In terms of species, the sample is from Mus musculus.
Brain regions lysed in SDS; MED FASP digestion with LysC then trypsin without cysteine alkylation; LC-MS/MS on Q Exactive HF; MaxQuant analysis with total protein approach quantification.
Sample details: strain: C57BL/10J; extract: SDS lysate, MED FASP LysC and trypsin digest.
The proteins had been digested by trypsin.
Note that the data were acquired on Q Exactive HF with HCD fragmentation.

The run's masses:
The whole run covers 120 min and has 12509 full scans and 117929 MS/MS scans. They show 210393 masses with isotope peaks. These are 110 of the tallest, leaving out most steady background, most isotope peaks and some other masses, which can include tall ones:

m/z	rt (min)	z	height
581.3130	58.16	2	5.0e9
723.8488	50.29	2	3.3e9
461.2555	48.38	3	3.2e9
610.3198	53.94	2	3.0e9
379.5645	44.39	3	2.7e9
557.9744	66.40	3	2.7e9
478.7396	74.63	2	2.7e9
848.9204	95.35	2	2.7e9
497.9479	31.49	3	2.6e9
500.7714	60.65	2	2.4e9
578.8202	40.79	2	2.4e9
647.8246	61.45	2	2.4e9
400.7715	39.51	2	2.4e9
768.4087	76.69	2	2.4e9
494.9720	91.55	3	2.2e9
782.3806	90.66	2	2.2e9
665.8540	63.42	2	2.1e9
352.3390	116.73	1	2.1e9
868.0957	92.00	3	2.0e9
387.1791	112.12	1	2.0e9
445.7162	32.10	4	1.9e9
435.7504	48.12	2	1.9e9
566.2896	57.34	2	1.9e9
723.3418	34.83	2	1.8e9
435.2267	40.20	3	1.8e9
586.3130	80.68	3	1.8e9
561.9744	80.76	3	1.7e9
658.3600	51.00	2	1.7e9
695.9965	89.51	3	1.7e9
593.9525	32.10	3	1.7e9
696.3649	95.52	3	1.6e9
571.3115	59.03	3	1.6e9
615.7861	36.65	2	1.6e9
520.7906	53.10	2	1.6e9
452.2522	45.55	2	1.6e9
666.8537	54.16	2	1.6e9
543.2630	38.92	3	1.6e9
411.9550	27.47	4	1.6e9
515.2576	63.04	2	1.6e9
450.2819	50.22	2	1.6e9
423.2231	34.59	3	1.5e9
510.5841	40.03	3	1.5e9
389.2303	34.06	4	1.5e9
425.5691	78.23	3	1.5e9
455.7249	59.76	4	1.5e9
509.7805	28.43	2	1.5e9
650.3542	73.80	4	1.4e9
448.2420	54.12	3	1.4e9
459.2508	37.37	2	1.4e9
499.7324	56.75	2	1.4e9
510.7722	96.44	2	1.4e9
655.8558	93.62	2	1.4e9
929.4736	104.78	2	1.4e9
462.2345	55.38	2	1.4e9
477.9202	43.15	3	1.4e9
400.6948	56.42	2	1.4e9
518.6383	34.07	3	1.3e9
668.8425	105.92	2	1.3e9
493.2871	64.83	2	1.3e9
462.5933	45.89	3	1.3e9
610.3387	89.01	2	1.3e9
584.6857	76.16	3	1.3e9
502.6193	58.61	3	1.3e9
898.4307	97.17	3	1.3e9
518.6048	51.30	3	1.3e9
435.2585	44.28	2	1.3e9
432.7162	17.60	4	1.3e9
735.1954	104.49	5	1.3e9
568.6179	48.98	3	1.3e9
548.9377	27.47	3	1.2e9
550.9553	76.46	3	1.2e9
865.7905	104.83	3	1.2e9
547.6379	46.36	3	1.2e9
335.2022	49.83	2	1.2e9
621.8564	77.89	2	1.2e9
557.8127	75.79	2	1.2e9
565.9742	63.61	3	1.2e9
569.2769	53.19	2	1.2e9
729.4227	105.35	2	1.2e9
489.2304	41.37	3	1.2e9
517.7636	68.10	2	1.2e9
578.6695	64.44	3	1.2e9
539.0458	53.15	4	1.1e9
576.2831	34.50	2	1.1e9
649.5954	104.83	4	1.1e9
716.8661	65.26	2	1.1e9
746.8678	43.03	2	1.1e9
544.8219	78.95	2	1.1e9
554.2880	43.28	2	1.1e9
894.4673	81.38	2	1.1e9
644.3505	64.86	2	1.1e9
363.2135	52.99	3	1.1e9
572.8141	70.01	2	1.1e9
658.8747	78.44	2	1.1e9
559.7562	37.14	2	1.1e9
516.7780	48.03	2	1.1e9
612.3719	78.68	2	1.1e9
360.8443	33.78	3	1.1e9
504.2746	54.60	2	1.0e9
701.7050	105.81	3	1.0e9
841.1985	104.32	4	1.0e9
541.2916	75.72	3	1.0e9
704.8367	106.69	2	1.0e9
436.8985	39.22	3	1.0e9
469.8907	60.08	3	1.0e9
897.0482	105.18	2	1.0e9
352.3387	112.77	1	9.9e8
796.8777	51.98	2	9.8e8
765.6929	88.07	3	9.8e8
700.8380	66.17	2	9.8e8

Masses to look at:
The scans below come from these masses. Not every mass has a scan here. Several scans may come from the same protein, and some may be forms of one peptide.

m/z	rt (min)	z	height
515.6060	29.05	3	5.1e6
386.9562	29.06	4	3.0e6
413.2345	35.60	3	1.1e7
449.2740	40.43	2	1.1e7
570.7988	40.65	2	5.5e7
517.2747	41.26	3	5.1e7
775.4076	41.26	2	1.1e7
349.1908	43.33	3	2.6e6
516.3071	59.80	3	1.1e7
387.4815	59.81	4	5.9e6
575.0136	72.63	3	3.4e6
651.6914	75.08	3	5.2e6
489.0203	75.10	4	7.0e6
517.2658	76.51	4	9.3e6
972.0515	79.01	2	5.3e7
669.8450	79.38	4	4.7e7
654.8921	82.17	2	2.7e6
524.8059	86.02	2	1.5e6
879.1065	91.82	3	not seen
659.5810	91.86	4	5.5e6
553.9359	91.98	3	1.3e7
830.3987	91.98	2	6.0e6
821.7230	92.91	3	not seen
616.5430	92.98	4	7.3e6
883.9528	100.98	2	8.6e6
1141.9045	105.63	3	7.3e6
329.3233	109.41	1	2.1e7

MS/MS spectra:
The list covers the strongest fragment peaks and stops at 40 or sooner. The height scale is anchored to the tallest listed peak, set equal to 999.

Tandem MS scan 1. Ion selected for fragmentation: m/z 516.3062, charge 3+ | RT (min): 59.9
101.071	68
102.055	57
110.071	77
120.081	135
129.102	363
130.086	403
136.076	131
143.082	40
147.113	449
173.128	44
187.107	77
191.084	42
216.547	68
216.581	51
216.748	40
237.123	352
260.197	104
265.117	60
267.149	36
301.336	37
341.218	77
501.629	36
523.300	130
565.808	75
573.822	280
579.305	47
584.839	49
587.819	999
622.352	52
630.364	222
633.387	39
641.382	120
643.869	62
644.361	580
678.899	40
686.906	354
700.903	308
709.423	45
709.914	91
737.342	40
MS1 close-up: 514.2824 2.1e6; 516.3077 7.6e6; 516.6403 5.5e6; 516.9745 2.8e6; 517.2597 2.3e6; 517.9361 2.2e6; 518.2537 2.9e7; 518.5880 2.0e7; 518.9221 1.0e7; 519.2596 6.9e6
Rank 1: TYRQIRLNELLK, 90%
Protein: Solute carrier family 12 member 2 (Slc12a2, P55012)
Peaks accounted for: {"y1": 147.113, "y2": 260.197, "b2": 265.117, "b8++": 523.300, "b9++": 587.819, "b10++": 644.361, "b11++": 700.903, "y1-H2O": 129.102, "y1-NH3": 130.086, "y10-NH3++": 633.387, "b9-NH3++": 579.305, "a2": 237.123, "Imm-Q": 101.071, "Imm-E": 102.055, "Imm-Y": 136.076}

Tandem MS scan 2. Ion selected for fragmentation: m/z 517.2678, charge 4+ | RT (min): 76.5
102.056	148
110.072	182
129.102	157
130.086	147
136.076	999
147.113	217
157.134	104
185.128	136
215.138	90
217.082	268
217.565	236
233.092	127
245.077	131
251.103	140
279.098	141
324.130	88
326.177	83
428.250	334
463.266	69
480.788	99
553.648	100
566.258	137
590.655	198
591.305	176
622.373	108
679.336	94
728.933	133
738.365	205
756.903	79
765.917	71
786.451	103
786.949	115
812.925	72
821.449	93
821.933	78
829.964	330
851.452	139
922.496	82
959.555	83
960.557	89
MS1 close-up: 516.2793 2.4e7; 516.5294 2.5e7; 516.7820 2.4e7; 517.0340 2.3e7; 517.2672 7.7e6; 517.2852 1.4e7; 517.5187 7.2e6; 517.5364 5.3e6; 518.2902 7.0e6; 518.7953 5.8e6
Rank 1: YDESDNVLIRASRALTDK, 90%
Protein: Mitochondrial import inner membrane translocase subunit TIM44 (Timm44, O35857)
Peaks accounted for: {"y1": 147.113, "y11++": 622.373, "y13++": 728.933, "y14++": 786.451, "y15++": 829.964, "y15+++": 553.648, "b2": 279.098, "y1-H2O": 129.102, "y1-NH3": 130.086, "y15-NH3++": 821.449, "a2": 251.103, "Imm-E": 102.056, "Imm-Y": 136.076, "y14++ M+1": 786.949}

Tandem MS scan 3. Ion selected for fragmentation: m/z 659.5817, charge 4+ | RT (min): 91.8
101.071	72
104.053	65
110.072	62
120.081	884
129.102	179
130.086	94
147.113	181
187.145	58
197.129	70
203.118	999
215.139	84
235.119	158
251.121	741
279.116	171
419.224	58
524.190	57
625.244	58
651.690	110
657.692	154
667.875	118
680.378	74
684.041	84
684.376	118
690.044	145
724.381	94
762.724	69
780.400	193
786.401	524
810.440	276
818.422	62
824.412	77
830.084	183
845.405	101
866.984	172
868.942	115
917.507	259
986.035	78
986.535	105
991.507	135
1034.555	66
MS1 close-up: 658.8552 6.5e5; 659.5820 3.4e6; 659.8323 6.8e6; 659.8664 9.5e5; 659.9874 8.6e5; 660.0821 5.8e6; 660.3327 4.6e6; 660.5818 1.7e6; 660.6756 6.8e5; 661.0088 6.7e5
Rank 1: FMADCPHTIGVEFGTRIIEVSGQK, 99%
Protein: Ras-related protein Rab-14 (Rab14, Q91V41)
Peaks accounted for: {"y1": 147.113, "y4": 419.224, "y12++": 667.875, "y15++": 810.440, "y16++": 866.984, "y17++": 917.507, "y18++": 986.035, "y18+++": 657.692, "y19++": 1034.555, "y19+++": 690.044, "y20+++": 724.381, "y21+++": 762.724, "y22+++": 786.401, "y23+++": 830.084, "b2": 279.116, "y1-H2O": 129.102, "y1-NH3": 130.086, "a2": 251.121, "int TI-CO": 187.145, "int TI-H2O": 197.129, "int TI": 215.139, "int PH": 235.119, "Imm-Q": 101.071, "Imm-M": 104.053, "Imm-H": 110.072, "Imm-F": 120.081, "y18++ M+1": 986.535}

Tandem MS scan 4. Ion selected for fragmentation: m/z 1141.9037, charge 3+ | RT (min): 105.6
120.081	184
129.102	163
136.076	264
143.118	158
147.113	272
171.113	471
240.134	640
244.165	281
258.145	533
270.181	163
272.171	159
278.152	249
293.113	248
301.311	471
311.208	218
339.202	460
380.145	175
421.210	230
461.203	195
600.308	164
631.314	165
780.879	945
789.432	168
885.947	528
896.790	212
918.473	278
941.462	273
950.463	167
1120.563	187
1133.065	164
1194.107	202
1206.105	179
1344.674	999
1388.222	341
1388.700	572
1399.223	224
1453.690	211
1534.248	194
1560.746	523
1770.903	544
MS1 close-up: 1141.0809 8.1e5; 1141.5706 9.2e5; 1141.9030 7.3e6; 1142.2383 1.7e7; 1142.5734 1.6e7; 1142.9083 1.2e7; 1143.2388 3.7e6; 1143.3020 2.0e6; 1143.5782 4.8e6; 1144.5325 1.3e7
Rank 1: VASVYESPGFFLNLEPIPGALDALREMNDMK, 90%
Protein: 5'(3')-deoxyribonucleotidase, cytosolic type (Nt5c, Q9JM14)
Peaks accounted for: {"y1": 147.113, "y2": 278.152, "y14": 1560.746, "y14++": 780.879, "y16": 1770.903, "y16++": 885.947, "y17++": 950.463, "y20++": 1120.563, "y21++": 1194.107, "y24++": 1344.674, "y27++": 1534.248, "b2": 171.113, "b3": 258.145, "y1-H2O": 129.102, "y17-H2O++": 941.462, "b3-H2O": 240.134, "b4-H2O": 339.202, "b6-H2O": 631.314, "a2": 143.118, "int YE": 293.113, "int YES": 380.145, "int ASVY": 421.210, "Imm-F": 120.081, "Imm-Y": 136.076}

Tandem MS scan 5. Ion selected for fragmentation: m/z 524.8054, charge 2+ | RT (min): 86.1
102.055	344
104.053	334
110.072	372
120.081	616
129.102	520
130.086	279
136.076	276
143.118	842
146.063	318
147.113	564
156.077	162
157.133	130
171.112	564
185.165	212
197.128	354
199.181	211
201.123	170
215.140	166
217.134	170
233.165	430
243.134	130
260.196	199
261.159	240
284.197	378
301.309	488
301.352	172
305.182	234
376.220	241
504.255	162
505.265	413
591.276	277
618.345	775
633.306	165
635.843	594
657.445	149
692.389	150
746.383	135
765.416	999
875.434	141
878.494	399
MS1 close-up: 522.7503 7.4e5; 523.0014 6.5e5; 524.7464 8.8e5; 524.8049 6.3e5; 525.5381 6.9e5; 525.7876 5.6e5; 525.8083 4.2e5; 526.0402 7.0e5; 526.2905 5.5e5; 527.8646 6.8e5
Rank 1: GLLFLEASAK, 99%
Protein: Ras-related protein Rab-14 (Rab14, Q91V41)
Peaks accounted for: {"y1": 147.113, "y3": 305.182, "y4": 376.220, "y5": 505.265, "y6": 618.345, "y7": 765.416, "y8": 878.494, "b2": 171.112, "b3": 284.197, "y1-H2O": 129.102, "y1-NH3": 130.086, "y2-NH3": 201.123, "a2": 143.118, "int LE-CO": 215.140, "int LF-CO": 233.165, "int LE": 243.134, "int LF": 261.159, "Imm-E": 102.055, "Imm-F": 120.081}

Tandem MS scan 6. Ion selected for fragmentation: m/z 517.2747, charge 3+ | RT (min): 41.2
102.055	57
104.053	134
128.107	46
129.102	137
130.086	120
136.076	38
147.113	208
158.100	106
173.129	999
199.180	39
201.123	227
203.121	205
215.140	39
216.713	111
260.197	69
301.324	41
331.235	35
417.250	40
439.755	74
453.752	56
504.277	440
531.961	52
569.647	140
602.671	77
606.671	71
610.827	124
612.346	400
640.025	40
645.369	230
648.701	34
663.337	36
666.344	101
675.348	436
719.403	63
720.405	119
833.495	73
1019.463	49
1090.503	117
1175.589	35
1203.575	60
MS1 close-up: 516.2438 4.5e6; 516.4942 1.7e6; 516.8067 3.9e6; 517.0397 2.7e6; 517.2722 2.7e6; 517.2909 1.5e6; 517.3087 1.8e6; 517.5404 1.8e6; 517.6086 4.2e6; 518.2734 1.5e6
Rank 1: SIESETVRTSEAIK, 90%
Protein: Mitochondrial import inner membrane translocase subunit TIM44 (Timm44, O35857)
Peaks accounted for: {"y1": 147.113, "y2": 260.197, "y3": 331.235, "y11++": 610.827, "y12++": 675.348, "b2": 201.123, "y1-H2O": 129.102, "y1-NH3": 130.086, "y12-H2O++": 666.344, "a2": 173.129, "Imm-E": 102.055}

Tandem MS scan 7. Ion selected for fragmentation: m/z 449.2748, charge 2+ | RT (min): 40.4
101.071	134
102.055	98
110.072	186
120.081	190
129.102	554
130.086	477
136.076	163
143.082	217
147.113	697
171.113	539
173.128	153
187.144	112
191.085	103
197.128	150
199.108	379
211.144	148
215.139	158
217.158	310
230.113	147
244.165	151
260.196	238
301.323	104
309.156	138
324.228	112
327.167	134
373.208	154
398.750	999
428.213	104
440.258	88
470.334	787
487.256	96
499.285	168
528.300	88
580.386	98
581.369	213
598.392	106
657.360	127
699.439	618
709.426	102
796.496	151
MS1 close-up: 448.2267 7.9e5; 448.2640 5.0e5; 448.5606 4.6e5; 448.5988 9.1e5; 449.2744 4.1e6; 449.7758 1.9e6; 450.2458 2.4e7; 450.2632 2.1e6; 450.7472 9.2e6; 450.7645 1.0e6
Rank 1: TPTQPLLK, 99%
Protein: Solute carrier family 12 member 2 (Slc12a2, P55012)
Peaks accounted for: {"y1": 147.113, "y2": 260.196, "y4": 470.334, "y5": 598.392, "y6": 699.439, "y7": 796.496, "y7++": 398.750, "b2": 199.108, "b4": 428.213, "y1-H2O": 129.102, "y1-NH3": 130.086, "y5-NH3": 581.369, "a2": 171.113, "int PL": 211.144, "int TQ": 230.113, "int PTQ-H2O": 309.156, "int PLL": 324.228, "int PTQ": 327.167, "Imm-Q": 101.071}

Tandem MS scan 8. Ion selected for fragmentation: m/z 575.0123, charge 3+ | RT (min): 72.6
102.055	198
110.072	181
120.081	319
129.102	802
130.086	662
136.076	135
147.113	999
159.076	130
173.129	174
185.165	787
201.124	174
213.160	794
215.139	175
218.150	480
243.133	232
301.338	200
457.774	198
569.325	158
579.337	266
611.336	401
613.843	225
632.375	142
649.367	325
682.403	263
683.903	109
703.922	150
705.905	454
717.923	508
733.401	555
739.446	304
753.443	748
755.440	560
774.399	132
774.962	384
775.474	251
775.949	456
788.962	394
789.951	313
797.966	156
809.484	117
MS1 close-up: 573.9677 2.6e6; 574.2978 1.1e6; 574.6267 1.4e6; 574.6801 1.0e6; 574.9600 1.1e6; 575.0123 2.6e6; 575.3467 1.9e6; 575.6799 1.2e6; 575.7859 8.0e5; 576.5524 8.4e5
Rank 1: SIRPLLEGRDLLAAAK, 99%
Protein: ATP-dependent RNA helicase DDX18 (Ddx18, Q8K363)
Peaks accounted for: {"y1": 147.113, "y2": 218.150, "y9++": 457.774, "y13++": 683.903, "b2": 201.124, "b7": 809.484, "b10++": 569.325, "b12++": 682.403, "b13++": 717.923, "b14++": 753.443, "b15++": 788.962, "y1-H2O": 129.102, "y1-NH3": 130.086, "a2": 173.129, "Imm-E": 102.055}

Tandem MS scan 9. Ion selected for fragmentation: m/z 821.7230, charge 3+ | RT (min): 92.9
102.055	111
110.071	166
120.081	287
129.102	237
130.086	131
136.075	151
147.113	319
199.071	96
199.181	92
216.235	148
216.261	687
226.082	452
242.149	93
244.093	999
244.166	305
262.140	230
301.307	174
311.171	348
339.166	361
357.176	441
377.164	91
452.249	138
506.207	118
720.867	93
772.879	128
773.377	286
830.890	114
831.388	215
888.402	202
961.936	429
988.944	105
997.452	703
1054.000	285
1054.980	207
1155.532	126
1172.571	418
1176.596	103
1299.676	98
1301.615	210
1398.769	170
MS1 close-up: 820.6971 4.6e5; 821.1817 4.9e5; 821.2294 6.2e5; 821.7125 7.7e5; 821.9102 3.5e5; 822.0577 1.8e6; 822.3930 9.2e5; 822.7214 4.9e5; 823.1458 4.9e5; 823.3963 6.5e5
Rank 1: ENIIAFDDMIEPYRLHEDDK, 99%
Protein: Solute carrier family 12 member 2 (Slc12a2, P55012)
Peaks accounted for: {"y1": 147.113, "y2": 262.140, "y3": 377.164, "y4": 506.207, "y9": 1172.571, "y10": 1301.615, "y12++": 773.377, "y13++": 830.890, "y14++": 888.402, "y15++": 961.936, "y16++": 997.452, "y17++": 1054.000, "b2": 244.093, "b3": 357.176, "y1-H2O": 129.102, "y1-NH3": 130.086, "y9-NH3": 1155.532, "y16-NH3++": 988.944, "b2-H2O": 226.082, "b3-H2O": 339.166, "b4-H2O": 452.249, "a1": 102.055, "Imm-H": 110.071, "Imm-F": 120.081, "Imm-Y": 136.075, "y13++ M+1": 831.388}

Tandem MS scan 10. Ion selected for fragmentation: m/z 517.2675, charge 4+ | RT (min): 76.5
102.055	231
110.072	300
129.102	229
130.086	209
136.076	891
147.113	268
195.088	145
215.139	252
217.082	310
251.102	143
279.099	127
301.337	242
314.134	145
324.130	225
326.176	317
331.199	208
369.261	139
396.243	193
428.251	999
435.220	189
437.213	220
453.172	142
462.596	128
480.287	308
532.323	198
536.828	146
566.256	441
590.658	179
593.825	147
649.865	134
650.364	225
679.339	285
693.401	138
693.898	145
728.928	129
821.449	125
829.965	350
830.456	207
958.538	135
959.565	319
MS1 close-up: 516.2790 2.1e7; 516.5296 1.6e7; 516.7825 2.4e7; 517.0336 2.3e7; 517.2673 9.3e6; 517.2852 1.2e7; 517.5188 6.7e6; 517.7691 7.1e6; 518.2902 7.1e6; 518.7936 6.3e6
Same precursor as scan 2 and at about the same time. Shared peaks include scan 2's b2, y1, y13++ and y15++.
Rank 1: YDESDNVLIRASRALTDK, 60%
Protein: Mitochondrial import inner membrane translocase subunit TIM44 (Timm44, O35857), if the peptide is right
Peaks accounted for: {"y1": 147.113, "y13++": 728.928, "y15++": 829.965, "b2": 279.099, "y1-H2O": 129.102, "y1-NH3": 130.086, "y15-NH3++": 821.449, "a2": 251.102, "Imm-E": 102.055, "Imm-Y": 136.076}
Likely co-fragmented peptide: LEGHELPSELPAHLLPPSK [z=4] - y3 331.199, y4 428.251, b4 437.213, b5 566.256, b6 679.339, y9 959.565

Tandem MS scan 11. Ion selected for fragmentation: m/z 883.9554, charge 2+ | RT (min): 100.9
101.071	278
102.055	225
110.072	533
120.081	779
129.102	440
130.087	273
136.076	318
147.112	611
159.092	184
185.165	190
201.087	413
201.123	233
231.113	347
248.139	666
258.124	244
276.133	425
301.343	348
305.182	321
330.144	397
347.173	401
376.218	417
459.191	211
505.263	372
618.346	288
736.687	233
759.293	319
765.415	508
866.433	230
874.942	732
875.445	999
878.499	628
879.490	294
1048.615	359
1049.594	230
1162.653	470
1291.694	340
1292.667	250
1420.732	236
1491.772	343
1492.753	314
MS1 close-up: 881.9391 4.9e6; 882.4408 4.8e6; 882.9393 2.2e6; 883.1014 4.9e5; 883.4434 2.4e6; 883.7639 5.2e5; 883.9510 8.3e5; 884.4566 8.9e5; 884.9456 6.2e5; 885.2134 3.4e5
Relative to scan 5, the neutral mass is about 718.30 Da heavier. Recurring here: scan 5's y1, y3, y4, y5, y6, y7 and y8.
Rank 1: QFAEENGLLFLEASAK, 99%
Protein: Ras-related protein Rab-14 (Rab14, Q91V41)
Peaks accounted for: {"y1": 147.112, "y3": 305.182, "y4": 376.218, "y5": 505.263, "y6": 618.346, "y7": 765.415, "y8": 878.499, "y10": 1048.615, "y11": 1162.653, "y12": 1291.694, "y13": 1420.732, "y14": 1491.772, "b2": 276.133, "b3": 347.173, "y1-H2O": 129.102, "y1-NH3": 130.087, "y2-NH3": 201.123, "b2-H2O": 258.124, "b3-NH3": 330.144, "b4-NH3": 459.191, "b7-NH3": 759.293, "a1": 101.071, "a2": 248.139, "p-H2O++": 874.942, "p-NH3++": 875.445, "int AE": 201.087, "Imm-E": 102.055, "Imm-F": 120.081}

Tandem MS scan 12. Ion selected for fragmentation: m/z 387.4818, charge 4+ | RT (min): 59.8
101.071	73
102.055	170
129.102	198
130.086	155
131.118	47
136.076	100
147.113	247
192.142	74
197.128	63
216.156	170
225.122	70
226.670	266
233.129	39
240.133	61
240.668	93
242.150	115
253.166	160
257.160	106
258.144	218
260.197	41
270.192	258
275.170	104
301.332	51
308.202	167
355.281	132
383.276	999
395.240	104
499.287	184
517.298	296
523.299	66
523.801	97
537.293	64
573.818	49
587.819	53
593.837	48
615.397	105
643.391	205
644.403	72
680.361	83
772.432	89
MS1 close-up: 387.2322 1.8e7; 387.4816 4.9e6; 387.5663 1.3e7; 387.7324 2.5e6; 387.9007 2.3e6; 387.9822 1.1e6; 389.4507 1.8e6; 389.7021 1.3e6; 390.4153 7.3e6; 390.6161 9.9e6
Same neutral mass as scan 1, in a different charge state and at about the same time. Shared peaks include that scan's b8++, b9++, y1 and y2.
Rank 1: TYRQIRLNELLK, 90%
Protein: Solute carrier family 12 member 2 (Slc12a2, P55012)
Peaks accounted for: {"y1": 147.113, "y2": 260.197, "b8++": 523.299, "b9++": 587.819, "y1-H2O": 129.102, "y1-NH3": 130.086, "Imm-Q": 101.071, "Imm-E": 102.055, "Imm-Y": 136.076}
Likely co-fragmented peptide: IRLPYELQK [z=3] - b2 270.192, y2 275.170, b3 383.276, y4 517.298, b5 643.391, y5 680.361, b6 772.432

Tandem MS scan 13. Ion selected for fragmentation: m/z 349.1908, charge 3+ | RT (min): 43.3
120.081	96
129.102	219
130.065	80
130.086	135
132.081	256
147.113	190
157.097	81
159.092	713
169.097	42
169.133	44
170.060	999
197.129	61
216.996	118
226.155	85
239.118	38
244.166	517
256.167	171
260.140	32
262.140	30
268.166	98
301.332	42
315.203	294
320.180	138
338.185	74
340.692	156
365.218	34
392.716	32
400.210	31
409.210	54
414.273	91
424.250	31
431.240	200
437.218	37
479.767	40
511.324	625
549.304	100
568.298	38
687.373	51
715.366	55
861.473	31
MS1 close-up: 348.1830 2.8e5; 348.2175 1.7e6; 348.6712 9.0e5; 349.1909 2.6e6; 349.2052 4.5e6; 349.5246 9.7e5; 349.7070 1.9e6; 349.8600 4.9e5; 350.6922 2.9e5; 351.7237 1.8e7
Rank 1: SPGWRPAFK, 99%
Protein: Solute carrier family 12 member 2 (Slc12a2, P55012)
Peaks accounted for: {"y1": 147.113, "y3": 365.218, "y7": 861.473, "y7++": 431.240, "y8++": 479.767, "y8+++": 320.180, "y1-H2O": 129.102, "y1-NH3": 130.086, "a2": 157.097, "int GWR": 400.210, "Imm-F": 120.081, "Imm-W": 159.092}

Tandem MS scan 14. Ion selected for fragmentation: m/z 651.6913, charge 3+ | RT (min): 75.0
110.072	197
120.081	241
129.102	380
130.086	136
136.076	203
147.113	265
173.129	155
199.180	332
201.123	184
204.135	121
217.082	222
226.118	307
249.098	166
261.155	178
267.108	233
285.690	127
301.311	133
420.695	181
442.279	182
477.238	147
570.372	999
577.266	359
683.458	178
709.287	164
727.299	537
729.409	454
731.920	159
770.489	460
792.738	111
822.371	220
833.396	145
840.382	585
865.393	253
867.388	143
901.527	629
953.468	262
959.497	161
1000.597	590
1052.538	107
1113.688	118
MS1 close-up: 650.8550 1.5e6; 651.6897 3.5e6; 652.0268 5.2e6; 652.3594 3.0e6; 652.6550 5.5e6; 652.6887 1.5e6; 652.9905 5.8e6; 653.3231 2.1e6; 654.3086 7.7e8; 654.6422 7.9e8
Rank 1: EHSSTANIIVMSLPVARK, 99%
Protein: Solute carrier family 12 member 2 (Slc12a2, P55012)
Peaks accounted for: {"y1": 147.113, "y5": 570.372, "y5++": 285.690, "y6": 683.458, "y7": 770.489, "y8": 901.527, "y9": 1000.597, "y10": 1113.688, "b2": 267.108, "b7": 727.299, "b8": 840.382, "b8++": 420.695, "b9": 953.468, "b9++": 477.238, "b10": 1052.538, "y1-H2O": 129.102, "y1-NH3": 130.086, "b2-H2O": 249.098, "b7-H2O": 709.287, "b8-H2O": 822.371, "int SL-CO": 173.129, "int SL": 201.123, "Imm-H": 110.072}

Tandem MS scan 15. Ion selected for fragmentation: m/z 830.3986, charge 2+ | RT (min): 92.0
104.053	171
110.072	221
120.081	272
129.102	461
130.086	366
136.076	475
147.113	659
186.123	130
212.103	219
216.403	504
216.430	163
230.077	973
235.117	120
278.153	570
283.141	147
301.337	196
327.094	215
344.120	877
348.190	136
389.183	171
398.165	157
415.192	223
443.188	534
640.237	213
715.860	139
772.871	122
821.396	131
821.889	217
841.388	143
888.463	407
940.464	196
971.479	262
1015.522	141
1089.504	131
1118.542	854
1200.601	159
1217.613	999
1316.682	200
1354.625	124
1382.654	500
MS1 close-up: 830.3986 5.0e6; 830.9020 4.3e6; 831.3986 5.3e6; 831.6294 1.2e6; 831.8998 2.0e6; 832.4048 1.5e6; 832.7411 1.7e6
Rank 1: DNNVVFNRFFEMK, 99%
Protein: Mitochondrial import inner membrane translocase subunit TIM44 (Timm44, O35857)
Peaks accounted for: {"y1": 147.113, "y2": 278.153, "y7": 971.479, "y8": 1118.542, "y9": 1217.613, "y10": 1316.682, "y11++": 715.860, "b2": 230.077, "b3": 344.120, "b4": 443.188, "b11": 1382.654, "y1-H2O": 129.102, "y1-NH3": 130.086, "y3-H2O": 389.183, "b3-NH3": 327.094, "b9-NH3": 1089.504, "a4": 415.192, "p-H2O++": 821.396, "p-NH3++": 821.889, "Imm-M": 104.053, "Imm-F": 120.081}

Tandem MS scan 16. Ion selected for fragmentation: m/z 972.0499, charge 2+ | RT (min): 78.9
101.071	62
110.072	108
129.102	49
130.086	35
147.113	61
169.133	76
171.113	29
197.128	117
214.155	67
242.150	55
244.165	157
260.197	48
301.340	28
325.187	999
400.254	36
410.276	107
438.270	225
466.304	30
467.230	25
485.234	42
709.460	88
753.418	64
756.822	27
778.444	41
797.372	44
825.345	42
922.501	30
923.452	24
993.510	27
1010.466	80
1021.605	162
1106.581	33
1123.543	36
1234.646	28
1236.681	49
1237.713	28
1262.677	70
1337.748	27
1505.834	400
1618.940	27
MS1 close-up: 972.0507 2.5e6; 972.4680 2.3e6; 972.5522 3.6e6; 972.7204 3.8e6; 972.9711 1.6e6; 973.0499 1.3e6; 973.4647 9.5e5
Rank 1: no peptide assigned

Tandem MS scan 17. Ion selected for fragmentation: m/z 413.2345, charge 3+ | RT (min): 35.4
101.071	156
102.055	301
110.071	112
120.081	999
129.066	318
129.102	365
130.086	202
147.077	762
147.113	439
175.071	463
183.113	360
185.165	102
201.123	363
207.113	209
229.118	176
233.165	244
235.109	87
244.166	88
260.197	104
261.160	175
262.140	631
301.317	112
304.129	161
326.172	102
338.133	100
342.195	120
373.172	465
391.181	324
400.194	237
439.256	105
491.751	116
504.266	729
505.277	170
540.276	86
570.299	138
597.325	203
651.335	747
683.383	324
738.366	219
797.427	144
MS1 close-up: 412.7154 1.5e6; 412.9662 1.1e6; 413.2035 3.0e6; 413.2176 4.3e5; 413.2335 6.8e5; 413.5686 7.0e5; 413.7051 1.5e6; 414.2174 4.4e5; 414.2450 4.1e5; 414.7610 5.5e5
Rank 1: VEVLNPPREGK, 90%
Protein: Ubiquitin-like domain-containing CTD phosphatase 1 (Ublcp1, Q8BGR9)
Peaks accounted for: {"y1": 147.113, "y6": 683.383, "y6++": 342.195, "y7": 797.427, "b2": 229.118, "y1-H2O": 129.102, "y1-NH3": 130.086, "a2": 201.123, "Imm-E": 102.055}
Likely co-fragmented peptide: SSFLEDK [z=2] - b2 175.071, y2 262.140, y3 391.181, y4 504.266, y5 651.335, y6 738.366

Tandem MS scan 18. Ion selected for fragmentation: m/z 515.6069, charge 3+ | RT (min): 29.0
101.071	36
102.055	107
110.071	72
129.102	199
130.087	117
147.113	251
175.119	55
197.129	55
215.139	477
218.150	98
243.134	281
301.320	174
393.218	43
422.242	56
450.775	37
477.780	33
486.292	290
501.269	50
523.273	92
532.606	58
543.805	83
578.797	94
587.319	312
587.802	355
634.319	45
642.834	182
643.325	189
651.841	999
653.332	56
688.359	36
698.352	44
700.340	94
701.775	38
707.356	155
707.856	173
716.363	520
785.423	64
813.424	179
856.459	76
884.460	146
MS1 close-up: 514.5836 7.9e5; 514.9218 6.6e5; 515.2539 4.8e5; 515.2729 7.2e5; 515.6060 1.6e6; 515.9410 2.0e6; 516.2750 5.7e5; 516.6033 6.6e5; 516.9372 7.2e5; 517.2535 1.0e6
Rank 1: LEESDALQEARRK, 99%
Protein: Mitochondrial import inner membrane translocase subunit TIM44 (Timm44, O35857)
Peaks accounted for: {"y1": 147.113, "y7++": 450.775, "y8++": 486.292, "y9++": 543.805, "y10++": 587.319, "y11++": 651.841, "y12++": 716.363, "b2": 243.134, "y1-H2O": 129.102, "y1-NH3": 130.087, "y8-NH3++": 477.780, "y11-H2O++": 642.834, "y11-NH3++": 643.325, "y12-H2O++": 707.356, "y12-NH3++": 707.856, "a2": 215.139, "Imm-Q": 101.071, "Imm-E": 102.055}

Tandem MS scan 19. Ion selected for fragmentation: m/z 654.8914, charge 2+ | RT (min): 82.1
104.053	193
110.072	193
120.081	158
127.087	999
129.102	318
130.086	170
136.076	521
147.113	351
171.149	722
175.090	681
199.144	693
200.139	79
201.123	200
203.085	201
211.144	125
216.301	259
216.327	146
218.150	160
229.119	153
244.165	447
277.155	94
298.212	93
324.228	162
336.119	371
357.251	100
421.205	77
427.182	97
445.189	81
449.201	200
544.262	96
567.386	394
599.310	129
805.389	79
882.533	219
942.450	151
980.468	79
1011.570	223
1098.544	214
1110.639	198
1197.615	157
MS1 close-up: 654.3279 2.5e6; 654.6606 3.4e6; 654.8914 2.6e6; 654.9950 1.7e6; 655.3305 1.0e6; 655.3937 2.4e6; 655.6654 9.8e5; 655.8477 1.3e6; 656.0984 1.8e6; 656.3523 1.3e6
Rank 1: VVVEDTVPIIPK, 99%
Protein: Short transient receptor potential channel 4 (Trpc4, Q9QUQ5)
Peaks accounted for: {"y1": 147.113, "y2": 244.165, "y3": 357.251, "y5": 567.386, "y8": 882.533, "y9": 1011.570, "y10": 1110.639, "b2": 199.144, "b3": 298.212, "y1-H2O": 129.102, "y1-NH3": 130.086, "a2": 171.149, "int PII": 324.228, "int VEDT": 445.189}
Likely co-fragmented peptide: AMGDYLIVGVHTDEEIAK [z=3] - b2 203.085, y2 218.150, y7 805.389, y8 942.450, y10 1098.544, y11 1197.615

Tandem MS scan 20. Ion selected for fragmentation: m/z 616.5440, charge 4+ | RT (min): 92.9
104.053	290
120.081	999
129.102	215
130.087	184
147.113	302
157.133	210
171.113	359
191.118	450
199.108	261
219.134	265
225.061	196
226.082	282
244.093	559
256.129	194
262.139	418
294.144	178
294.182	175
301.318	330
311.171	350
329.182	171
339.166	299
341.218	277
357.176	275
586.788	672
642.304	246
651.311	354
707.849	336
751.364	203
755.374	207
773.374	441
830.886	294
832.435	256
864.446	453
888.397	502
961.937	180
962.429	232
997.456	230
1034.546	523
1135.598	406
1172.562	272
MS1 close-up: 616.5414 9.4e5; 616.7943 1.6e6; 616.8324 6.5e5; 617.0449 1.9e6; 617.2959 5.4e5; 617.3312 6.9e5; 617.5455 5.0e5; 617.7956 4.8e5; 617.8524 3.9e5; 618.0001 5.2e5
The same neutral mass as scan 9, in a different charge state and at about the same time. The peaks in common include scan 9's y1, y2, y9, y12++, y13++, y14++, y15++ and y16++.
Rank 1: ENIIAFDDMIEPYRLHEDDK, 99%
Protein: Solute carrier family 12 member 2 (Slc12a2, P55012)
Peaks accounted for: {"y1": 147.113, "y2": 262.139, "y9": 1172.562, "y9++": 586.788, "y10++": 651.311, "y11++": 707.849, "y12++": 773.374, "y13++": 830.886, "y14++": 888.397, "y15++": 961.937, "y16++": 997.456, "b2": 244.093, "b3": 357.176, "y1-H2O": 129.102, "y1-NH3": 130.087, "y10-H2O++": 642.304, "b2-H2O": 226.082, "b3-H2O": 339.166, "a3": 329.182, "int NII": 341.218, "Imm-M": 104.053, "Imm-F": 120.081}

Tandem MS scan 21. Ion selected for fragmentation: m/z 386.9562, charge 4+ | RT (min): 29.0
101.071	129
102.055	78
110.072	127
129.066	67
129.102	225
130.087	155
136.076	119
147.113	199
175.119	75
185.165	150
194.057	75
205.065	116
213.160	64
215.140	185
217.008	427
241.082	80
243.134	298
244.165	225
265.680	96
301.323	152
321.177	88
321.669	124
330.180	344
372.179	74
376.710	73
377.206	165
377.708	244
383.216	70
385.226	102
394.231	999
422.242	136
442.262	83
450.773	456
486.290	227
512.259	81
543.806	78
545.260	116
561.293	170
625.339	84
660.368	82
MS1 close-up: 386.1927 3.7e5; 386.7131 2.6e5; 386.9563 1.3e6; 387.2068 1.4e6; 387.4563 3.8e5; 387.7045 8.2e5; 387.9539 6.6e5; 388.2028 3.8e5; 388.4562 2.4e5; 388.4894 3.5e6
Same neutral mass as scan 18, at another charge and at about the same time. Shared peaks include that scan's b2, y1, y7++, y8++ and y9++.
Rank 1: LEESDALQEARRK, 99%
Protein: Mitochondrial import inner membrane translocase subunit TIM44 (Timm44, O35857)
Peaks accounted for: {"y1": 147.113, "y4++": 265.680, "y6++": 394.231, "y7++": 450.773, "y8++": 486.290, "y9++": 543.806, "b2": 243.134, "b3": 372.179, "y1-H2O": 129.102, "y1-NH3": 130.087, "y6-H2O++": 385.226, "y7-NH3++": 442.262, "a2": 215.140, "Imm-Q": 101.071, "Imm-E": 102.055}

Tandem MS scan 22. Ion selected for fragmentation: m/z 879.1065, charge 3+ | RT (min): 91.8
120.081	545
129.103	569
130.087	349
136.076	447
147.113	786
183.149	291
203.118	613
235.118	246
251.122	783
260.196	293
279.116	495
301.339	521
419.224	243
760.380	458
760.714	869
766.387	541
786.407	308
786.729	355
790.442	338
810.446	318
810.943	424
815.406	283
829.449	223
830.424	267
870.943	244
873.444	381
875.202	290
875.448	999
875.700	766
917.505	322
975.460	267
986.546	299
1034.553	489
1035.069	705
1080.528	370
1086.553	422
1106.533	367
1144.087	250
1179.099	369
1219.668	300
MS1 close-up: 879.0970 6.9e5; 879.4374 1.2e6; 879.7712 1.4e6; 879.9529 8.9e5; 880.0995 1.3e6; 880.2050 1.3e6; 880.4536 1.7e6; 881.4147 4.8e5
Same neutral mass as scan 3, at another charge and at about the same time. Recurring here: scan 3's b2, y1, y4, y15++, y17++ and y19++.
Rank 1: FMADCPHTIGVEFGTRIIEVSGQK, 90%
Protein: Ras-related protein Rab-14 (Rab14, Q91V41)
Peaks accounted for: {"y1": 147.113, "y4": 419.224, "y15++": 810.446, "y17++": 917.505, "y19++": 1034.553, "y22++": 1179.099, "b2": 279.116, "y1-H2O": 129.103, "y1-NH3": 130.087, "a2": 251.122, "Imm-F": 120.081, "y15++ M+1": 810.943}

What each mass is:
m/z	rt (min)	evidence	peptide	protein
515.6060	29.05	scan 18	LEESDALQEARRK	Timm44
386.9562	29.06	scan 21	LEESDALQEARRK	Timm44
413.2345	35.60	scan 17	VEVLNPPREGK	Ublcp1
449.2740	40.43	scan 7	TPTQPLLK	Slc12a2
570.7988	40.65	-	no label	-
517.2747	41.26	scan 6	SIESETVRTSEAIK	Timm44
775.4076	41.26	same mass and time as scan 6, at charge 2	SIESETVRTSEAIK	Timm44
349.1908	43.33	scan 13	SPGWRPAFK	Slc12a2
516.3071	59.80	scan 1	TYRQIRLNELLK	Slc12a2
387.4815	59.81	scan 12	TYRQIRLNELLK	Slc12a2
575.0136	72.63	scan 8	SIRPLLEGRDLLAAAK	Ddx18
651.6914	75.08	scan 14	EHSSTANIIVMSLPVARK	Slc12a2
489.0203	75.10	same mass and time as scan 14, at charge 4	EHSSTANIIVMSLPVARK	Slc12a2
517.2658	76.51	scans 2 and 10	YDESDNVLIRASRALTDK	Timm44
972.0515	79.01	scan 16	no label	-
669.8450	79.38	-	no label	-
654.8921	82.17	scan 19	VVVEDTVPIIPK	Trpc4
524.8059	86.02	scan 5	GLLFLEASAK	Rab14
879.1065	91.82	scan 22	FMADCPHTIGVEFGTRIIEVSGQK	Rab14
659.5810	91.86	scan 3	FMADCPHTIGVEFGTRIIEVSGQK	Rab14
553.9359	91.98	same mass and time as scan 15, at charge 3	DNNVVFNRFFEMK	Timm44
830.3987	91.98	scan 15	DNNVVFNRFFEMK	Timm44
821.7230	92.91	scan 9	ENIIAFDDMIEPYRLHEDDK	Slc12a2
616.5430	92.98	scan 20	ENIIAFDDMIEPYRLHEDDK	Slc12a2
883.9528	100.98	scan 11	QFAEENGLLFLEASAK	Rab14
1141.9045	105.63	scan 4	VASVYESPGFFLNLEPIPGALDALREMNDMK	Nt5c
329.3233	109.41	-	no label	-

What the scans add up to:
- Scans 1, 7, 9, 12, 13, 14 and 20: 5 peptides of Solute carrier family 12 member 2 (Slc12a2, P55012). These scans cover residues 694-702, 977-984, 1092-1111 and 1139-1168 of its 1205 residues.
- Scans 2, 6, 15, 18 and 21: 4 peptides of Mitochondrial import inner membrane translocase subunit TIM44 (Timm44, O35857). These scans cover residues 91-103, 106-119, 250-262 and 265-282 of its 452 residues. Scan 10 may belong here too.
- Scans 3, 5, 11 and 22: 3 peptides of Ras-related protein Rab-14 (Rab14, Q91V41). These scans cover residues 36-59 and 141-156 of its 215 residues.